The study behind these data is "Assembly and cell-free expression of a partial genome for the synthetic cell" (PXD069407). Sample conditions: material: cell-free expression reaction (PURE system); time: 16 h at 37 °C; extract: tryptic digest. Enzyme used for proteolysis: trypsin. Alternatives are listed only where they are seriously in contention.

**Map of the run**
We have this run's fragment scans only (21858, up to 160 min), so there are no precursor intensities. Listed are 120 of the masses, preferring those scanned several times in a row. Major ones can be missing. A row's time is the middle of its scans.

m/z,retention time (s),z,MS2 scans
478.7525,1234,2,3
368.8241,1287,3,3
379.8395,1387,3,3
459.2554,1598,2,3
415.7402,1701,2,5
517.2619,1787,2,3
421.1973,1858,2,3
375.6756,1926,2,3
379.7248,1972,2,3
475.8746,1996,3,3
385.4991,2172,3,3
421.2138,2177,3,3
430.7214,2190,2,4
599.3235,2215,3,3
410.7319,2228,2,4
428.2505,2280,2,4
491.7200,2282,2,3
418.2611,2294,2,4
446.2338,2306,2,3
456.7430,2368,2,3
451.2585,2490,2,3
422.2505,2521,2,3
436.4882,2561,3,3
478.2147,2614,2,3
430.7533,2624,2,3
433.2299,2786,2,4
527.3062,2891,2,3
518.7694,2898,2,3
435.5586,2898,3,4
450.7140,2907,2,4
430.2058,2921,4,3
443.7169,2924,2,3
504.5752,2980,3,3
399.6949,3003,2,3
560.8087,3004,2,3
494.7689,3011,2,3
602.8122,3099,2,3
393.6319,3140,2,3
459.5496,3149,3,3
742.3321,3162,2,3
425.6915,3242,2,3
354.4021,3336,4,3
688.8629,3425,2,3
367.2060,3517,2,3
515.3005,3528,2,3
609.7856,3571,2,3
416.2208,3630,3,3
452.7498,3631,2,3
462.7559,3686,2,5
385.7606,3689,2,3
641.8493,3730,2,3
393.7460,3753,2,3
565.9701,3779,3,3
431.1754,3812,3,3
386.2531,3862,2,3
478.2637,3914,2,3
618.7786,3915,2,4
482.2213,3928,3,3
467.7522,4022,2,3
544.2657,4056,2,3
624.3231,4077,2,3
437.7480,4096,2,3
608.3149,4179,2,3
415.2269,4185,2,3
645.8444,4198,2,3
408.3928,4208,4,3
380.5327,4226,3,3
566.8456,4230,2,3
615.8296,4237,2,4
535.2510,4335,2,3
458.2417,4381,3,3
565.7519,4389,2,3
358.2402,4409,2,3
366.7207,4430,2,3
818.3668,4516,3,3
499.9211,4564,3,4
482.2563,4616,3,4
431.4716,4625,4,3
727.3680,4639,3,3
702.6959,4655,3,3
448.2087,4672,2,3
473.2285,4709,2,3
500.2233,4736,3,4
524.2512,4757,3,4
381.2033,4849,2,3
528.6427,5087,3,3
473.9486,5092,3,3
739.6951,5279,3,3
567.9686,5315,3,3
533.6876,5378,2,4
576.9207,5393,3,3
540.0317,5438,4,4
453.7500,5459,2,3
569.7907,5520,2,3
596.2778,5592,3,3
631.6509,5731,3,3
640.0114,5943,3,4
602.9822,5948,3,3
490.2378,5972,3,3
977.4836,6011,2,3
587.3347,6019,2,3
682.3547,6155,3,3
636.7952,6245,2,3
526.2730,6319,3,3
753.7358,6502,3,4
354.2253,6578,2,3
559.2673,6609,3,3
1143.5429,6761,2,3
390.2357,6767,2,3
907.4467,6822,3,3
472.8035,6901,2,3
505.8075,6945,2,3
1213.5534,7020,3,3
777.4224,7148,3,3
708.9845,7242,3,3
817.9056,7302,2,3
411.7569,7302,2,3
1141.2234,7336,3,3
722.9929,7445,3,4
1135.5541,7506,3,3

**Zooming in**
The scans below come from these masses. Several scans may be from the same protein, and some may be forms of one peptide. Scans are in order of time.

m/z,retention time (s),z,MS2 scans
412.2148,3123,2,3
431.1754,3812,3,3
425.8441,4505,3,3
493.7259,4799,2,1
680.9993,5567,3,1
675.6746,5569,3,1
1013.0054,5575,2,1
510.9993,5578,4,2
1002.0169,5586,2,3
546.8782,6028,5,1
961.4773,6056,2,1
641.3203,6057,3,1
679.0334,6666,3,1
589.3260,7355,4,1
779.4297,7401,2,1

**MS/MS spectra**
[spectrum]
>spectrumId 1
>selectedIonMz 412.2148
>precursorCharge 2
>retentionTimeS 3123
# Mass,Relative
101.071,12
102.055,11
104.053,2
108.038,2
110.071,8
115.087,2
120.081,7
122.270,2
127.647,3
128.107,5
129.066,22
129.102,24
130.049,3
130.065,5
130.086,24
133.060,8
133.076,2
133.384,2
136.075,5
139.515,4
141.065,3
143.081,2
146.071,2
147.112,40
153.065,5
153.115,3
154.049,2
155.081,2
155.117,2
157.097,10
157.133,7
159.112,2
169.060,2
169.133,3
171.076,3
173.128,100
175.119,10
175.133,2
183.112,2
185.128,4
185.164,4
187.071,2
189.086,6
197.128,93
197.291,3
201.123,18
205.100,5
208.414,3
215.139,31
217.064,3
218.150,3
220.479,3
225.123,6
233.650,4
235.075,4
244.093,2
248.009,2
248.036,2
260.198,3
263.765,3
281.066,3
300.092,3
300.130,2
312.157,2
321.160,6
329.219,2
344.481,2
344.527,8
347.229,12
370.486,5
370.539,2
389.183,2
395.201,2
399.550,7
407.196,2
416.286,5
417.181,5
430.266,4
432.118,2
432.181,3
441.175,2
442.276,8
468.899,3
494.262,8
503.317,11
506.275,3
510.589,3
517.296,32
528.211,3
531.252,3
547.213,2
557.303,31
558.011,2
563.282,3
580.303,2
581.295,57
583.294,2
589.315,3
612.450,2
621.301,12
Ion assignments: y1 (147.112) | y2 (260.198) | y3 (347.229) | y4 (494.262) | y5 (581.295) | y1-H2O (129.102) | y1-NH3 (130.086) | y3-H2O (329.219) | y4-CH4SO (430.266) | y5-CH4SO (517.296) | y5-H2O (563.282) | b2-H2O (225.123) | b3-H2O (312.157) | a1 (102.055) | a2 (215.139) | imm M (104.053)
Best match: EISM(ox)SIK, probability 0.99

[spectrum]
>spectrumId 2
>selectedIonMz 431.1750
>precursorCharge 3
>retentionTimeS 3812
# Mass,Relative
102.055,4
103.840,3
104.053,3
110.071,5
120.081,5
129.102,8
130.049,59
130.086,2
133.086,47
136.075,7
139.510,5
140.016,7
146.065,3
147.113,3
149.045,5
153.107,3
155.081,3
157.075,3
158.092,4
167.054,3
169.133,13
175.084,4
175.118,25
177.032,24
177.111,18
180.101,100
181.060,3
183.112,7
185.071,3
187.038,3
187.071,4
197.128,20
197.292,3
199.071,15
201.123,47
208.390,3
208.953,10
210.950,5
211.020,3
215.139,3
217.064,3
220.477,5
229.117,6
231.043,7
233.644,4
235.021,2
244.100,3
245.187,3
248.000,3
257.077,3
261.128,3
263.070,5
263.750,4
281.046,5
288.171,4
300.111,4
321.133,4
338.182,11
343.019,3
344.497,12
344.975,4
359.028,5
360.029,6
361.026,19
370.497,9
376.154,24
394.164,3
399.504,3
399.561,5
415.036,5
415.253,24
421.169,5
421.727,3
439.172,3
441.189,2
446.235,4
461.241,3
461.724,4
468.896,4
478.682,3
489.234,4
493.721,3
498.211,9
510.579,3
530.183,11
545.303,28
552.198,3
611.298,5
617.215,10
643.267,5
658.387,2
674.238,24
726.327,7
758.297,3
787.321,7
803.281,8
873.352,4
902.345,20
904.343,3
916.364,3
Ion assignments: y1 (175.118) | y2 (338.182) | y4 (803.281) | y5 (916.364) | b2 (261.128) | b3 (376.154) | b4 (489.234) | y1-NH3 (158.092) | b2-CH4SO (197.128) | a4 (461.241) | imm M (104.053) | imm Y (136.075)
Best match: LM(ox)DLGC(gsh)YR, probability 0.30; something unlisted, probability 0.70

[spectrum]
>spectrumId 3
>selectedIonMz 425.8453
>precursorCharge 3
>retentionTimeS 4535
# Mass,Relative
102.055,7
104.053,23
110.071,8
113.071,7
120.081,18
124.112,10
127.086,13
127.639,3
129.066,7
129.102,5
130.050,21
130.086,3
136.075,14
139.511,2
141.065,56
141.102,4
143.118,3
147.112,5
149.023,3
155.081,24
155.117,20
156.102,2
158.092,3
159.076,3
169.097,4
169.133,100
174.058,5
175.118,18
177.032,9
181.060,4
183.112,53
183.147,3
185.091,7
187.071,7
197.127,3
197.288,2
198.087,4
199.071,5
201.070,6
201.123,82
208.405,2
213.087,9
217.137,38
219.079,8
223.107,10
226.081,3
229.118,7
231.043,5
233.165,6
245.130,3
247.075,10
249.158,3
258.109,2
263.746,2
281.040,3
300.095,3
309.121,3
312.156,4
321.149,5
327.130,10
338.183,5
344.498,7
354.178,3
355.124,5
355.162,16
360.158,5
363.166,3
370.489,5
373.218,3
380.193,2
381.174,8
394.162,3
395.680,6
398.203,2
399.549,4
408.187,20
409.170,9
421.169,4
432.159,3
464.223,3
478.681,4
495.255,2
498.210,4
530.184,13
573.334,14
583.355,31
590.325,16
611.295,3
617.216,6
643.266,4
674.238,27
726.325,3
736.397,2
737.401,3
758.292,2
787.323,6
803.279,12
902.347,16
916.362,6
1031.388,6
Ion assignments: y1 (175.118) | y2 (338.183) | y4 (803.279) | y5 (916.362) | y6 (1031.388) | b2 (245.130) | b3 (360.158) | y1-NH3 (158.092) | a2 (217.137) | imm M (104.053) | imm Y (136.075)
Best match: LMDLGC(gsh)YR, probability 0.40; something unlisted, probability 0.60

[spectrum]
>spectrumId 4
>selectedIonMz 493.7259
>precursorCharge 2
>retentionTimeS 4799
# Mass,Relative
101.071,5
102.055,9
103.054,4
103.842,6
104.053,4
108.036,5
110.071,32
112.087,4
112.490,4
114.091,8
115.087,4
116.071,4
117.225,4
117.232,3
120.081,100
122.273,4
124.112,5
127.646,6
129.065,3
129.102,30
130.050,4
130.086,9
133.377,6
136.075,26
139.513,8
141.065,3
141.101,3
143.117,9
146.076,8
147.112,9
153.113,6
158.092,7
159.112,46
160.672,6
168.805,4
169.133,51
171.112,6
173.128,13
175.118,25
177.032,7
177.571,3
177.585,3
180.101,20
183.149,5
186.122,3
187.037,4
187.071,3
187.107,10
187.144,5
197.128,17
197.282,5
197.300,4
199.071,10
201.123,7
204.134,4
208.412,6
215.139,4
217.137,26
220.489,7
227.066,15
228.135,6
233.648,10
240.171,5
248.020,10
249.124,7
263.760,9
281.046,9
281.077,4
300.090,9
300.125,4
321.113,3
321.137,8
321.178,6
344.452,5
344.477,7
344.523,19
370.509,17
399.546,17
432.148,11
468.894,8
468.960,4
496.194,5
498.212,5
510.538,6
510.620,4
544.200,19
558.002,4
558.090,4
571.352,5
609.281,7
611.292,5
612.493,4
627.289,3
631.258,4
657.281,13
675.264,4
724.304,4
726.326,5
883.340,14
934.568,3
Ion assignments: y1 (175.118) | y4 (498.212) | y5 (611.292) | y6 (726.326) | y1-NH3 (158.092) | b2-CH4SO (197.128) | b6-H2O (631.258) | imm M (104.053) | imm R-NH3 (112.087) | imm Y (136.075)
Best match: LM(ox)DLGCYR, probability 0.90

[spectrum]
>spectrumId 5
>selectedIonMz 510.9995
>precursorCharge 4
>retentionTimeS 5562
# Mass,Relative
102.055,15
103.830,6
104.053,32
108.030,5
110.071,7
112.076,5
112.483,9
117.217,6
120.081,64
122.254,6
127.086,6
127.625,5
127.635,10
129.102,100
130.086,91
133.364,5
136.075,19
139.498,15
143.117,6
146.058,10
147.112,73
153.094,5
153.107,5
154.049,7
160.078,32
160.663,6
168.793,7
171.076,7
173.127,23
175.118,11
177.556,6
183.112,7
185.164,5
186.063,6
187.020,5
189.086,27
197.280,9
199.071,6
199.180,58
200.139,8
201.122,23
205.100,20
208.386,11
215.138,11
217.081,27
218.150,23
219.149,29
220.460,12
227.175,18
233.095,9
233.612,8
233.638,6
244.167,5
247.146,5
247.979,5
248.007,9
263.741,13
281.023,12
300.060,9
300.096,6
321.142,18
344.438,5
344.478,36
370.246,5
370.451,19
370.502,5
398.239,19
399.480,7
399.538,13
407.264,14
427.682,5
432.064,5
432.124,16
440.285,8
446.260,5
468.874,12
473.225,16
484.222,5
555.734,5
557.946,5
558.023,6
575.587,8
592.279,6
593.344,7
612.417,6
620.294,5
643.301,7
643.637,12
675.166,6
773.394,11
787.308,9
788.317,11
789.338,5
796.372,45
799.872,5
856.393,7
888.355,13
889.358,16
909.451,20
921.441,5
Ion assignments: y1 (147.112) | y2 (218.150) | y4 (446.260) | y14^2 (799.872) | y17^3 (643.301) | b2 (201.122) | y1-H2O (129.102) | y1-NH3 (130.086) | y2-H2O (200.139) | b2-H2O (183.112) | a2 (173.127) | imm E (102.055) | y17^3 isotope (643.637)
Best match: ISELSEGQIDTLRDEVAK + a calcium ion in place of two protons (+37.947 Da) (site open), probability 0.40; something unlisted, probability 0.60

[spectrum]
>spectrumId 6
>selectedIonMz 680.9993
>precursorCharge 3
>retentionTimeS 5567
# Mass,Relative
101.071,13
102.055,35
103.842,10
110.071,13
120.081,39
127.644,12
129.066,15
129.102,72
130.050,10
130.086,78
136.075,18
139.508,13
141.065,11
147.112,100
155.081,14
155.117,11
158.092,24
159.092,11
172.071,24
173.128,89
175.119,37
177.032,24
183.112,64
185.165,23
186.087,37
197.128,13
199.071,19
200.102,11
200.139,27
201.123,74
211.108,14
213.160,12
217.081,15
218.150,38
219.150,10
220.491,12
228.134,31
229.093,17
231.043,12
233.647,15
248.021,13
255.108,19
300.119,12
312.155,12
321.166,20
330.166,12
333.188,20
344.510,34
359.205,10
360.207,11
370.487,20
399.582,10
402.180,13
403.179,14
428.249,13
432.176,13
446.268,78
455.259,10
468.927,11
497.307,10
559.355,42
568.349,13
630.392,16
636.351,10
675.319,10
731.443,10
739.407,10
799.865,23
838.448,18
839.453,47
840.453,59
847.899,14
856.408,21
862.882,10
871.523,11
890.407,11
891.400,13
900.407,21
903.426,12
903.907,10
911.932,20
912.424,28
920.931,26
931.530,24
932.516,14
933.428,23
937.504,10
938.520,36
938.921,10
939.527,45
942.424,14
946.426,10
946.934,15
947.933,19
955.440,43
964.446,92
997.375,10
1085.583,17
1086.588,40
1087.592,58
Ion assignments: y1 (147.112) | y2 (218.150) | y4 (446.268) | y6^2 (359.205) | y8 (931.530) | y14^2 (799.865) | y15^2 (856.408) | y16^2 (920.931) | y17^2 (964.446) | b2 (201.123) | b3 (330.166) | b15^2 (862.882) | b16^2 (912.424) | b17^2 (947.933) | y1-H2O (129.102) | y1-NH3 (130.086) | y2-H2O (200.139) | y4-H2O (428.249) | y15-NH3^2 (847.899) | y16-H2O^2 (911.932) | y17-H2O^2 (955.440) | b2-H2O (183.112) | b3-H2O (312.155) | b16-H2O^2 (903.426) | b16-NH3^2 (903.907) | b17-H2O^2 (938.921) | a2 (173.128) | p-NH3^3 (675.319) | imm Q (101.071) | imm E (102.055)
Best match: ISELSEGQIDTLRDEVAK, carrying a potassium ion in place of a proton (+37.956 Da) at an undetermined site, probability 0.90

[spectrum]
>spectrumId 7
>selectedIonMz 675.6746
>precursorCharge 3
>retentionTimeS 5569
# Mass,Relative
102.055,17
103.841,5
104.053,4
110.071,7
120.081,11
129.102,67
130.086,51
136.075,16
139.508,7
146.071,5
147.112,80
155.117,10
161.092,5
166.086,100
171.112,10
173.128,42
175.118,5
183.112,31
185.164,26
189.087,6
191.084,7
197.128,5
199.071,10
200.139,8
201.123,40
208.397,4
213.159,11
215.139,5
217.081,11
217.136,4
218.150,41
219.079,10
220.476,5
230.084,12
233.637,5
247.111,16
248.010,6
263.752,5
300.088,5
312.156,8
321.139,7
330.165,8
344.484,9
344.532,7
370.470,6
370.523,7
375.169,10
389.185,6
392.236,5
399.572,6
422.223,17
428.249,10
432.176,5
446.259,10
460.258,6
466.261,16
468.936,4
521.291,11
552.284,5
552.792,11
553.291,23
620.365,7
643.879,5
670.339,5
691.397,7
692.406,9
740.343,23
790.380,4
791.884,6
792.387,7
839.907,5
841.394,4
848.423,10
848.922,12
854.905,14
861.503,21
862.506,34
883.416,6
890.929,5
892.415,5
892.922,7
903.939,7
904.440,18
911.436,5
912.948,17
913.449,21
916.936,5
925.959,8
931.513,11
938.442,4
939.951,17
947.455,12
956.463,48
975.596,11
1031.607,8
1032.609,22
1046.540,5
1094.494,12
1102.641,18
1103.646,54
Against scan 6, this peptide measures about 15.97 Da lighter. Shared peaks include that scan's b2, b3, y1, y2, y4 and y8. Shifted by that mass, divided by the ion's charge: that scan's b15^2 to 854.905, b16^2 to 904.440, b17^2 to 939.951, y14^2 to 791.884, y15^2 to 848.423.
Ion assignments: y1 (147.112) | y2 (218.150) | y4 (446.259) | y8 (931.513) | y8^2 (466.261) | y9 (1046.540) | y14^2 (791.884) | y15^2 (848.423) | y16^2 (912.948) | y17^2 (956.463) | b2 (201.123) | b3 (330.165) | b10 (1094.494) | b14^2 (790.380) | b15^2 (854.905) | b16^2 (904.440) | b17^2 (939.951) | y1-H2O (129.102) | y1-NH3 (130.086) | y2-H2O (200.139) | y4-H2O (428.249) | y15-NH3^2 (839.907) | y16-H2O^2 (903.939) | y17-H2O^2 (947.455) | b2-H2O (183.112) | b3-H2O (312.156) | a2 (173.128) | imm E (102.055) | y14^2 isotope (792.387) | y15^2 isotope (848.922) | y16^2 isotope (913.449)
Best match: ISELSEGQIDTLRDEVAK and a sodium ion in place of a proton (+21.982 Da), position not fixed by the fragments, probability 0.90

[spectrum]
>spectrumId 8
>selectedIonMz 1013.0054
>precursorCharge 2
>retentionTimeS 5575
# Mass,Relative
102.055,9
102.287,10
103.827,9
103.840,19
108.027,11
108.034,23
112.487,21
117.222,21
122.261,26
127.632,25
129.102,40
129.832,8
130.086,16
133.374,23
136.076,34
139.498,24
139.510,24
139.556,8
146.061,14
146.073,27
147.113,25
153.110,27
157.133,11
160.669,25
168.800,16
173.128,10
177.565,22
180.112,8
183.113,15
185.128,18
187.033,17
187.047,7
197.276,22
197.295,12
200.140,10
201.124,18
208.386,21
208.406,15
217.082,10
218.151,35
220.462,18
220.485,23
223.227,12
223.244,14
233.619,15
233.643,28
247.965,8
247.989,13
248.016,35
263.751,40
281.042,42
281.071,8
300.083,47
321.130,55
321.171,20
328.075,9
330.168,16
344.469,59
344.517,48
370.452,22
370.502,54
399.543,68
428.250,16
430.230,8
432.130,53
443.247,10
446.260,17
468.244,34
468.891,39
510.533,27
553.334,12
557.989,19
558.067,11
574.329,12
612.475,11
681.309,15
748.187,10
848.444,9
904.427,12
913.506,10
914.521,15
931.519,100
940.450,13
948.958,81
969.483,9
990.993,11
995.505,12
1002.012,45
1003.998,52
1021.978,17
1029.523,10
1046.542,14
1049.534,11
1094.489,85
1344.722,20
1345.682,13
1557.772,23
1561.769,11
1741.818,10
The same neutral mass as scan 7, at another charge and at about the same time. Shared peaks include that scan's b3, b10, b16^2, y1, y2, y4, y8 and y9.
Ion assignments: y1 (147.113) | y2 (218.151) | y4 (446.260) | y8 (931.519) | y9 (1046.542) | y12 (1344.722) | y15^2 (848.444) | b2 (201.124) | b3 (330.168) | b4 (443.247) | b6 (681.309) | b10 (1094.489) | b16^2 (904.427) | y1-H2O (129.102) | y1-NH3 (130.086) | y2-H2O (200.140) | y4-H2O (428.250) | y8-H2O (913.506) | y9-NH3 (1029.523) | b2-H2O (183.113) | b14-H2O (1561.769) | a2 (173.128) | p-H2O^2 (1003.998) | imm E (102.055)
Best match: ISELSEGQIDTLRDEVAK with a sodium ion in place of a proton (+21.982 Da) (unlocalised), probability 0.90

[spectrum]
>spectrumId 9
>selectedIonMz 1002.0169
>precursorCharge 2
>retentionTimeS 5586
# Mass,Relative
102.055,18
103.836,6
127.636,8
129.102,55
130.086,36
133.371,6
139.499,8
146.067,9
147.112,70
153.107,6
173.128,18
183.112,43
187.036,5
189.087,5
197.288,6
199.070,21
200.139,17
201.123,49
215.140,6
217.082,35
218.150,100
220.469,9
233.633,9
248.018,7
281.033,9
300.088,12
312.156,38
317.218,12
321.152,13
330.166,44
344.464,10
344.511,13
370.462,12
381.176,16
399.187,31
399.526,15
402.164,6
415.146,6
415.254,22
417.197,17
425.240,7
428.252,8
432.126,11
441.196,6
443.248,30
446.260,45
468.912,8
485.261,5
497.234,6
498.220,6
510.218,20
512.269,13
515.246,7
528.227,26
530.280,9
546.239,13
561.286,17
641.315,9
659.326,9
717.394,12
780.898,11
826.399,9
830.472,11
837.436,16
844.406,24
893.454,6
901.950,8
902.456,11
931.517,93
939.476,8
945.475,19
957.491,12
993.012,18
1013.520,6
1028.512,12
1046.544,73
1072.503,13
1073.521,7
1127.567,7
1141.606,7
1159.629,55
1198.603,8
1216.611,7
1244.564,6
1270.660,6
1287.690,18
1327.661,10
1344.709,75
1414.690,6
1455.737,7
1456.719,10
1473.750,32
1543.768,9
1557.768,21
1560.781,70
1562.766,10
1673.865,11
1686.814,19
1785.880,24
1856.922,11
Compared with scan 8, this peptide measures about 21.98 Da lighter. Shared peaks include that scan's b3, b4, y1, y2, y4, y8, y9 and y12. Moved by the same mass, divided by the ion's charge: scan 8's b6 to 659.326, b10 to 1072.503, b16^2 to 893.454, y15^2 to 837.436.
Ion assignments: y1 (147.112) | y2 (218.150) | y3 (317.218) | y4 (446.260) | y5 (561.286) | y6 (717.394) | y7 (830.472) | y8 (931.517) | y9 (1046.544) | y10 (1159.629) | y11 (1287.690) | y12 (1344.709) | y13 (1473.750) | y14 (1560.781) | y14^2 (780.898) | y15 (1673.865) | y15^2 (837.436) | y16^2 (901.950) | y17^2 (945.475) | b2 (201.123) | b3 (330.166) | b4 (443.248) | b5 (530.280) | b6 (659.326) | b8 (844.406) | b9 (957.491) | b10 (1072.503) | b14 (1557.768) | b15 (1686.814) | b16 (1785.880) | b16^2 (893.454) | b17 (1856.922) | y1-H2O (129.102) | y1-NH3 (130.086) | y2-H2O (200.139) | y4-H2O (428.252) | y11-NH3 (1270.660) | y13-H2O (1455.737) | y13-NH3 (1456.719) | y14-NH3 (1543.768) | b2-H2O (183.112) | b3-H2O (312.156) | b4-H2O (425.240) | b5-H2O (512.269) | b6-H2O (641.315) | b8-H2O (826.399) | b9-H2O (939.476) | a2 (173.128) | a4 (415.254) | p-H2O^2 (993.012) | int SE-CO (189.087) | int SE-H2O (199.070) | int TL (215.140) | int SE (217.082) | int SEGQ (402.164) | int SELS (417.197) | imm E (102.055) | y16^2 isotope (902.456)
Best match: ISELSEGQIDTLRDEVAK, probability 0.99

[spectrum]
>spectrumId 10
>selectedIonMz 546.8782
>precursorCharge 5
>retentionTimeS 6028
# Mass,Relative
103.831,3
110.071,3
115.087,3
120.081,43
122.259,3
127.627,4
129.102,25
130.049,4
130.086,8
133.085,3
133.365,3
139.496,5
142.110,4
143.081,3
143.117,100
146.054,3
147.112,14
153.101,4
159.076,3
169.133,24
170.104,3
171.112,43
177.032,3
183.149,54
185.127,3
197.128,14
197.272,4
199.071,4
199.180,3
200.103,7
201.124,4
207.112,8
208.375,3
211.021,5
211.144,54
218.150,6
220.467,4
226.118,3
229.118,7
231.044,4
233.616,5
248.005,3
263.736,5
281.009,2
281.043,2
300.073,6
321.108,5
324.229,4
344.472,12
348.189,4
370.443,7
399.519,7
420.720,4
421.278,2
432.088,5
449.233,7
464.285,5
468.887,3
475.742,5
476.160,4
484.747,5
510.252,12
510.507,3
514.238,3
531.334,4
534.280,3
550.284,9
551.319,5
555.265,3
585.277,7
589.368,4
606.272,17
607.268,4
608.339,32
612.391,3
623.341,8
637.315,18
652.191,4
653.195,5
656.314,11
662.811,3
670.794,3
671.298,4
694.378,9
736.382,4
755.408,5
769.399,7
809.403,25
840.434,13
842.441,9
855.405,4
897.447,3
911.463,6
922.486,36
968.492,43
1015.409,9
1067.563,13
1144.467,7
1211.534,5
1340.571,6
Ion assignments: none
Best match: unknown

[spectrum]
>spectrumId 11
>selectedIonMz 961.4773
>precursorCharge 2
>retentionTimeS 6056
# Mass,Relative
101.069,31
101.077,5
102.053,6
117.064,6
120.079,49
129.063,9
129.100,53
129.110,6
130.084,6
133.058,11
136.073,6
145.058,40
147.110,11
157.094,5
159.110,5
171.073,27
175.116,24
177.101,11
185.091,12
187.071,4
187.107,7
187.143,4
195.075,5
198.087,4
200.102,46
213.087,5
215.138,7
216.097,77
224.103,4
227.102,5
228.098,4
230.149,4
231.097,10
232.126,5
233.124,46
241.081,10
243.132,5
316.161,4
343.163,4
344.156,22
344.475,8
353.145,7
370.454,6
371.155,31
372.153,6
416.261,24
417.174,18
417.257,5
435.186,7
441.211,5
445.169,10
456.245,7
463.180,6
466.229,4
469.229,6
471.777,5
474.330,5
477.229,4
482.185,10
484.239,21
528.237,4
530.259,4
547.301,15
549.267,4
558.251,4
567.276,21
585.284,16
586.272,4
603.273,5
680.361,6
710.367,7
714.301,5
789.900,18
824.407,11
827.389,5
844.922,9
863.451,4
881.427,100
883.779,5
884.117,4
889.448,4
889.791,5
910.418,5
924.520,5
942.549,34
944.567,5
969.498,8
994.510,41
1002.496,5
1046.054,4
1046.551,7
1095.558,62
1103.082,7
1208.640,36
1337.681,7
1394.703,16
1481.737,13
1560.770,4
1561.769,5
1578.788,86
Ion assignments: y1 (175.116) | y4 (416.261) | y5 (547.301) | y6 (710.367) | y7 (824.407) | y8 (881.427) | y9 (994.510) | y10 (1095.558) | y11 (1208.640) | y12 (1337.681) | y13 (1394.703) | y14 (1481.737) | y15 (1578.788) | y15^2 (789.900) | y17^2 (889.448) | b2 (145.058) | b3 (216.097) | b4 (344.156) | b5 (441.211) | b6 (528.237) | b8 (714.301) | b9 (827.389) | y15-H2O (1560.770) | y15-NH3 (1561.769) | y16-H2O^2 (844.922) | b3-H2O (198.087) | b10-H2O (910.418) | a2 (117.064) | a4 (316.161) | int PS (185.091) | int GE (187.071) | int LT-CO (187.143) | int AQ (200.102) | int LT (215.138) | int EL (243.132) | int PSGE (371.155) | int PSGEL (484.239) | int PSGELT (585.284) | imm Q (101.069) | imm Y (136.073)
Best match: SGAQPSGELTIGNYMGALR, probability 0.99

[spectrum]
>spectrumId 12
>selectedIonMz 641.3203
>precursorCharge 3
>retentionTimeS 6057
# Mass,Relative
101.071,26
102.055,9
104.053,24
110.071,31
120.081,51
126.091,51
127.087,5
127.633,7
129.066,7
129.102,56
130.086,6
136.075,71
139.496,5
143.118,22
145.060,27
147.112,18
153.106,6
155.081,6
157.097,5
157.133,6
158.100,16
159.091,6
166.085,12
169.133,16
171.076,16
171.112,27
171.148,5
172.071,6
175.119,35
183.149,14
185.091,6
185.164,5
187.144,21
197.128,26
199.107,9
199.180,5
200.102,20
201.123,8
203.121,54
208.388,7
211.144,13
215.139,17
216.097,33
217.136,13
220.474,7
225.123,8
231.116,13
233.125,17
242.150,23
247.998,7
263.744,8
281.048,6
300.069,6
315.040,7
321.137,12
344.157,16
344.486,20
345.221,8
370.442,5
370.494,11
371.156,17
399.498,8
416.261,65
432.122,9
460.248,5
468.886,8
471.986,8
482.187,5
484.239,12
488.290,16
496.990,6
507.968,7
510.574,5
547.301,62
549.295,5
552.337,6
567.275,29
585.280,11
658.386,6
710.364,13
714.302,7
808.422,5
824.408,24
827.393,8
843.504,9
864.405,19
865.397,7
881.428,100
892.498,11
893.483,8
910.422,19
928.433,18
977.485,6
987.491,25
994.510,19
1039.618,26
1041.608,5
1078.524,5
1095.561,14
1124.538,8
The same neutral mass as scan 11, at another charge and at about the same time. The peaks in common include that scan's y1, y4, y5, y6, y7, y8, y9 and y10.
Ion assignments: y1 (175.119) | y4 (416.261) | y5 (547.301) | y6 (710.364) | y7 (824.408) | y8 (881.428) | y9 (994.510) | y10 (1095.561) | b2 (145.060) | b3 (216.097) | b4 (344.157) | b8 (714.302) | b9 (827.393) | b10 (928.433) | y8-NH3 (864.405) | y9-NH3 (977.485) | y10-NH3 (1078.524) | b10-H2O (910.422) | int GAL (242.150) | int PSGE (371.156) | int PSGEL (484.239) | imm Q (101.071) | imm E (102.055) | imm M (104.053) | imm Y (136.075)
Best match: SGAQPSGELTIGNYMGALR, probability 0.99

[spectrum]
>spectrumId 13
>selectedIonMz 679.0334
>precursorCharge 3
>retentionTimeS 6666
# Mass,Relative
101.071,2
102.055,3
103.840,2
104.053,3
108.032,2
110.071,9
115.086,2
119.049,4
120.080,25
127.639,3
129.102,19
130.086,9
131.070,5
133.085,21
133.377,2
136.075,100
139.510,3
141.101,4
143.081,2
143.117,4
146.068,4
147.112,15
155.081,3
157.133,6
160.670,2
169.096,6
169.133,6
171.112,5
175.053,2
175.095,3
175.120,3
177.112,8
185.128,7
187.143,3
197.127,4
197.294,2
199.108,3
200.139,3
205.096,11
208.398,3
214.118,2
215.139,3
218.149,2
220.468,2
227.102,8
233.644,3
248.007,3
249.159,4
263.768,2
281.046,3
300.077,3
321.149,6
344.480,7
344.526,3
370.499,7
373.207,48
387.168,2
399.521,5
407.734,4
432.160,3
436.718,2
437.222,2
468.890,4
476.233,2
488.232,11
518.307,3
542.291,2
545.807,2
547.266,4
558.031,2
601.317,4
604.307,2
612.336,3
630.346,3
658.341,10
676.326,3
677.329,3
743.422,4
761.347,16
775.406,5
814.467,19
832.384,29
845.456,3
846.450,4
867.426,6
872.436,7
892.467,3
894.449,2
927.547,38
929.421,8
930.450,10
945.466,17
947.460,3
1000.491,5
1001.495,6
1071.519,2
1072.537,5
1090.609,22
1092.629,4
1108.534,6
Ion assignments: y1 (147.112) | y3 (373.207) | y4 (488.232) | y5 (601.317) | y6 (658.341) | y7 (761.347) | y8 (832.384) | y9 (945.466) | y10 (1108.534) | b2 (200.139) | b6 (630.346) | b7 (743.422) | b8 (814.467) | b8^2 (407.734) | b9 (927.547) | b10 (1090.609) | b10^2 (545.807) | y1-H2O (129.102) | y1-NH3 (130.086) | b6-H2O (612.336) | int GI-CO (143.117) | int LA-CO (157.133) | int GI (171.112) | int AC (175.053) | int LA (185.128) | int TL-CO (187.143) | int TL-H2O (197.127) | int PE-CO (199.108) | int TL (215.139) | int PE (227.102) | imm E (102.055) | imm Y (136.075)
Best match: KATLDTLALYLACGIDPEK, probability 0.99

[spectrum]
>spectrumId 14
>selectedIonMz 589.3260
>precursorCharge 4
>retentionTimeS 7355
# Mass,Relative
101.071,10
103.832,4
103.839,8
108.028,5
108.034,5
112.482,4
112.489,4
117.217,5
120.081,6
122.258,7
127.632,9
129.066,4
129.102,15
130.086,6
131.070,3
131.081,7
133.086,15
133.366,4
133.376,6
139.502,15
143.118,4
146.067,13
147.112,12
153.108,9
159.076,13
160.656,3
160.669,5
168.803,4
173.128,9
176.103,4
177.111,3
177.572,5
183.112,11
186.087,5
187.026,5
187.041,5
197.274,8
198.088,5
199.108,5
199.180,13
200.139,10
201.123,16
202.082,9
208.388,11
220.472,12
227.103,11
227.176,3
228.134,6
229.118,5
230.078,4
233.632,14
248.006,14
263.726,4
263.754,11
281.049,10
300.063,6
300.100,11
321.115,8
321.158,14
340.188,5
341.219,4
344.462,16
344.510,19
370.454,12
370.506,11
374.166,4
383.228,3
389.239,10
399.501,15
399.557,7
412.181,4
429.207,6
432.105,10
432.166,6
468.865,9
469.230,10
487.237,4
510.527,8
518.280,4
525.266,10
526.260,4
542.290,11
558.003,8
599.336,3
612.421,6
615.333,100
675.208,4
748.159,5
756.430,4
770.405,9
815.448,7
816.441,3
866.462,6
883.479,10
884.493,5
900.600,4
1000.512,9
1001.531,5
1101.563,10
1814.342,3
Ion assignments: y1 (147.112) | y3 (389.239) | y4 (518.280) | y5 (615.333) | y7 (815.448) | y9 (1000.512) | y10 (1101.563) | b2 (129.066) | b3 (228.134) | b5 (429.207) | b6 (542.290) | b8 (770.405) | b9 (883.479) | y1-H2O (129.102) | y1-NH3 (130.086) | b5-NH3 (412.181) | b6-NH3 (525.266) | b9-NH3 (866.462) | a2 (101.071) | a3 (200.139) | int IPE (340.188) | int NLL (341.219) | int TGQS (374.166) | int PELE (469.230)
Best match: AGVSNLLDILSAVTGQSIPELEK, probability 0.99

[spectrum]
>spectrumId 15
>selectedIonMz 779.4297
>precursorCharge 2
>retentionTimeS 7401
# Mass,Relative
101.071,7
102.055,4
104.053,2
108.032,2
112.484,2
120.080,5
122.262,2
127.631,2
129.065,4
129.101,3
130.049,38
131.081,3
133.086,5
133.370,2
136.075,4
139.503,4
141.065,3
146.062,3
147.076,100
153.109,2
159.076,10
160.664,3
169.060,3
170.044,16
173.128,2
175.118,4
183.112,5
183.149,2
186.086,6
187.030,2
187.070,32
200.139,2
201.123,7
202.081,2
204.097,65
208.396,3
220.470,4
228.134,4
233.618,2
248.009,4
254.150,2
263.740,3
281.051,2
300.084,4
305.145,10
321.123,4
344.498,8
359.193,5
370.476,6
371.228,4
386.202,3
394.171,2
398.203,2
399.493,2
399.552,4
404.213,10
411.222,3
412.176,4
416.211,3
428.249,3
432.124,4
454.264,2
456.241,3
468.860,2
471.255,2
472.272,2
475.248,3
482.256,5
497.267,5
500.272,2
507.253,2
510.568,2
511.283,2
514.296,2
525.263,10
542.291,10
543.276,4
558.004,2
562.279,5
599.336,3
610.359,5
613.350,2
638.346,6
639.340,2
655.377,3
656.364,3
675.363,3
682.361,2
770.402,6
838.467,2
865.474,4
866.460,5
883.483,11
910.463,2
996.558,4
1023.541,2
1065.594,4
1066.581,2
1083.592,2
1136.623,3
Compared with scan 14, the neutral mass is about 796.43 Da lighter. Shared peaks include scan 14's b2, b3, b6, b8 and b9.
Ion assignments: y1 (147.076) | y2 (204.097) | y3 (305.145) | y4 (404.213) | y5 (475.248) | y6 (562.279) | y7 (675.363) | b2 (129.065) | b3 (228.134) | b6 (542.291) | b7 (655.377) | b8 (770.402) | b9 (883.483) | b10 (996.558) | b11 (1083.592) | y1-NH3 (130.049) | y2-H2O (186.086) | y2-NH3 (187.070) | y4-H2O (386.202) | b5-NH3 (412.176) | b6-NH3 (525.263) | b7-NH3 (638.346) | b9-H2O (865.474) | b9-NH3 (866.460) | b11-H2O (1065.594) | b11-NH3 (1066.581) | b12-H2O (1136.623) | a2 (101.071) | a3 (200.139) | a6 (514.296) | int SA-CO (131.081) | int SA-H2O (141.065) | int SA (159.076) | int LS-CO (173.128) | int LS-H2O (183.112) | int LS (201.123) | int SN (202.081) | int SAVT (359.193) | int LSAV (371.228) | int SNLL (428.249) | int NLLD (456.241)
Best match: AGVSNLLDILSAVTGQ, probability 0.98

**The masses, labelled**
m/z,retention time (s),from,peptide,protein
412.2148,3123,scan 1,EISM(ox)SIK,rpsM
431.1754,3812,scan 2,LM(ox)DLGC(gsh)YR (only a guess),"rpsM, if the peptide is right"
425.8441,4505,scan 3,LMDLGC(gsh)YR (only a guess),"rpsM, if the peptide is right"
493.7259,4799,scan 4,LM(ox)DLGCYR,rpsM
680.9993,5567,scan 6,"ISELSEGQIDTLRDEVAK and a potassium ion in place of a proton (+37.956 Da), position not fixed by the fragments",rpsM
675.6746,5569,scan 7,ISELSEGQIDTLRDEVAK + a sodium ion in place of a proton (+21.982 Da) (site open),rpsM
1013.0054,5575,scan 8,"ISELSEGQIDTLRDEVAK and a sodium ion in place of a proton (+21.982 Da), position not fixed by the fragments",rpsM
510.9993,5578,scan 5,ISELSEGQIDTLRDEVAK + a calcium ion in place of two protons (+37.947 Da) (site open) (only a guess),"rpsM, if the peptide is right"
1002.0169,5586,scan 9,ISELSEGQIDTLRDEVAK,rpsM
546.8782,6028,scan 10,no label,-
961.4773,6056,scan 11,SGAQPSGELTIGNYMGALR,trpS
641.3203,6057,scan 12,SGAQPSGELTIGNYMGALR,trpS
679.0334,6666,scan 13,KATLDTLALYLACGIDPEK,trpS
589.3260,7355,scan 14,AGVSNLLDILSAVTGQSIPELEK,trpS
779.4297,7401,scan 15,AGVSNLLDILSAVTGQ,trpS

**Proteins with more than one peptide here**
- Scans 1, 4, 6, 7, 8 and 9: 3 peptides of Small ribosomal subunit protein uS13 (rpsM, P0A7T1, Escherichia coli). These scans cover residues 45-62, 72-78 and 80-87 of its 118 residues. Scans 2, 3 and 5 may belong here too.
- Scans 11, 12, 13, 14 and 15: 4 peptides of Tryptophan--tRNA ligase (trpS, P00954, Escherichia coli). These scans cover residues 8-26, 58-76 and 241-263 of its 334 residues.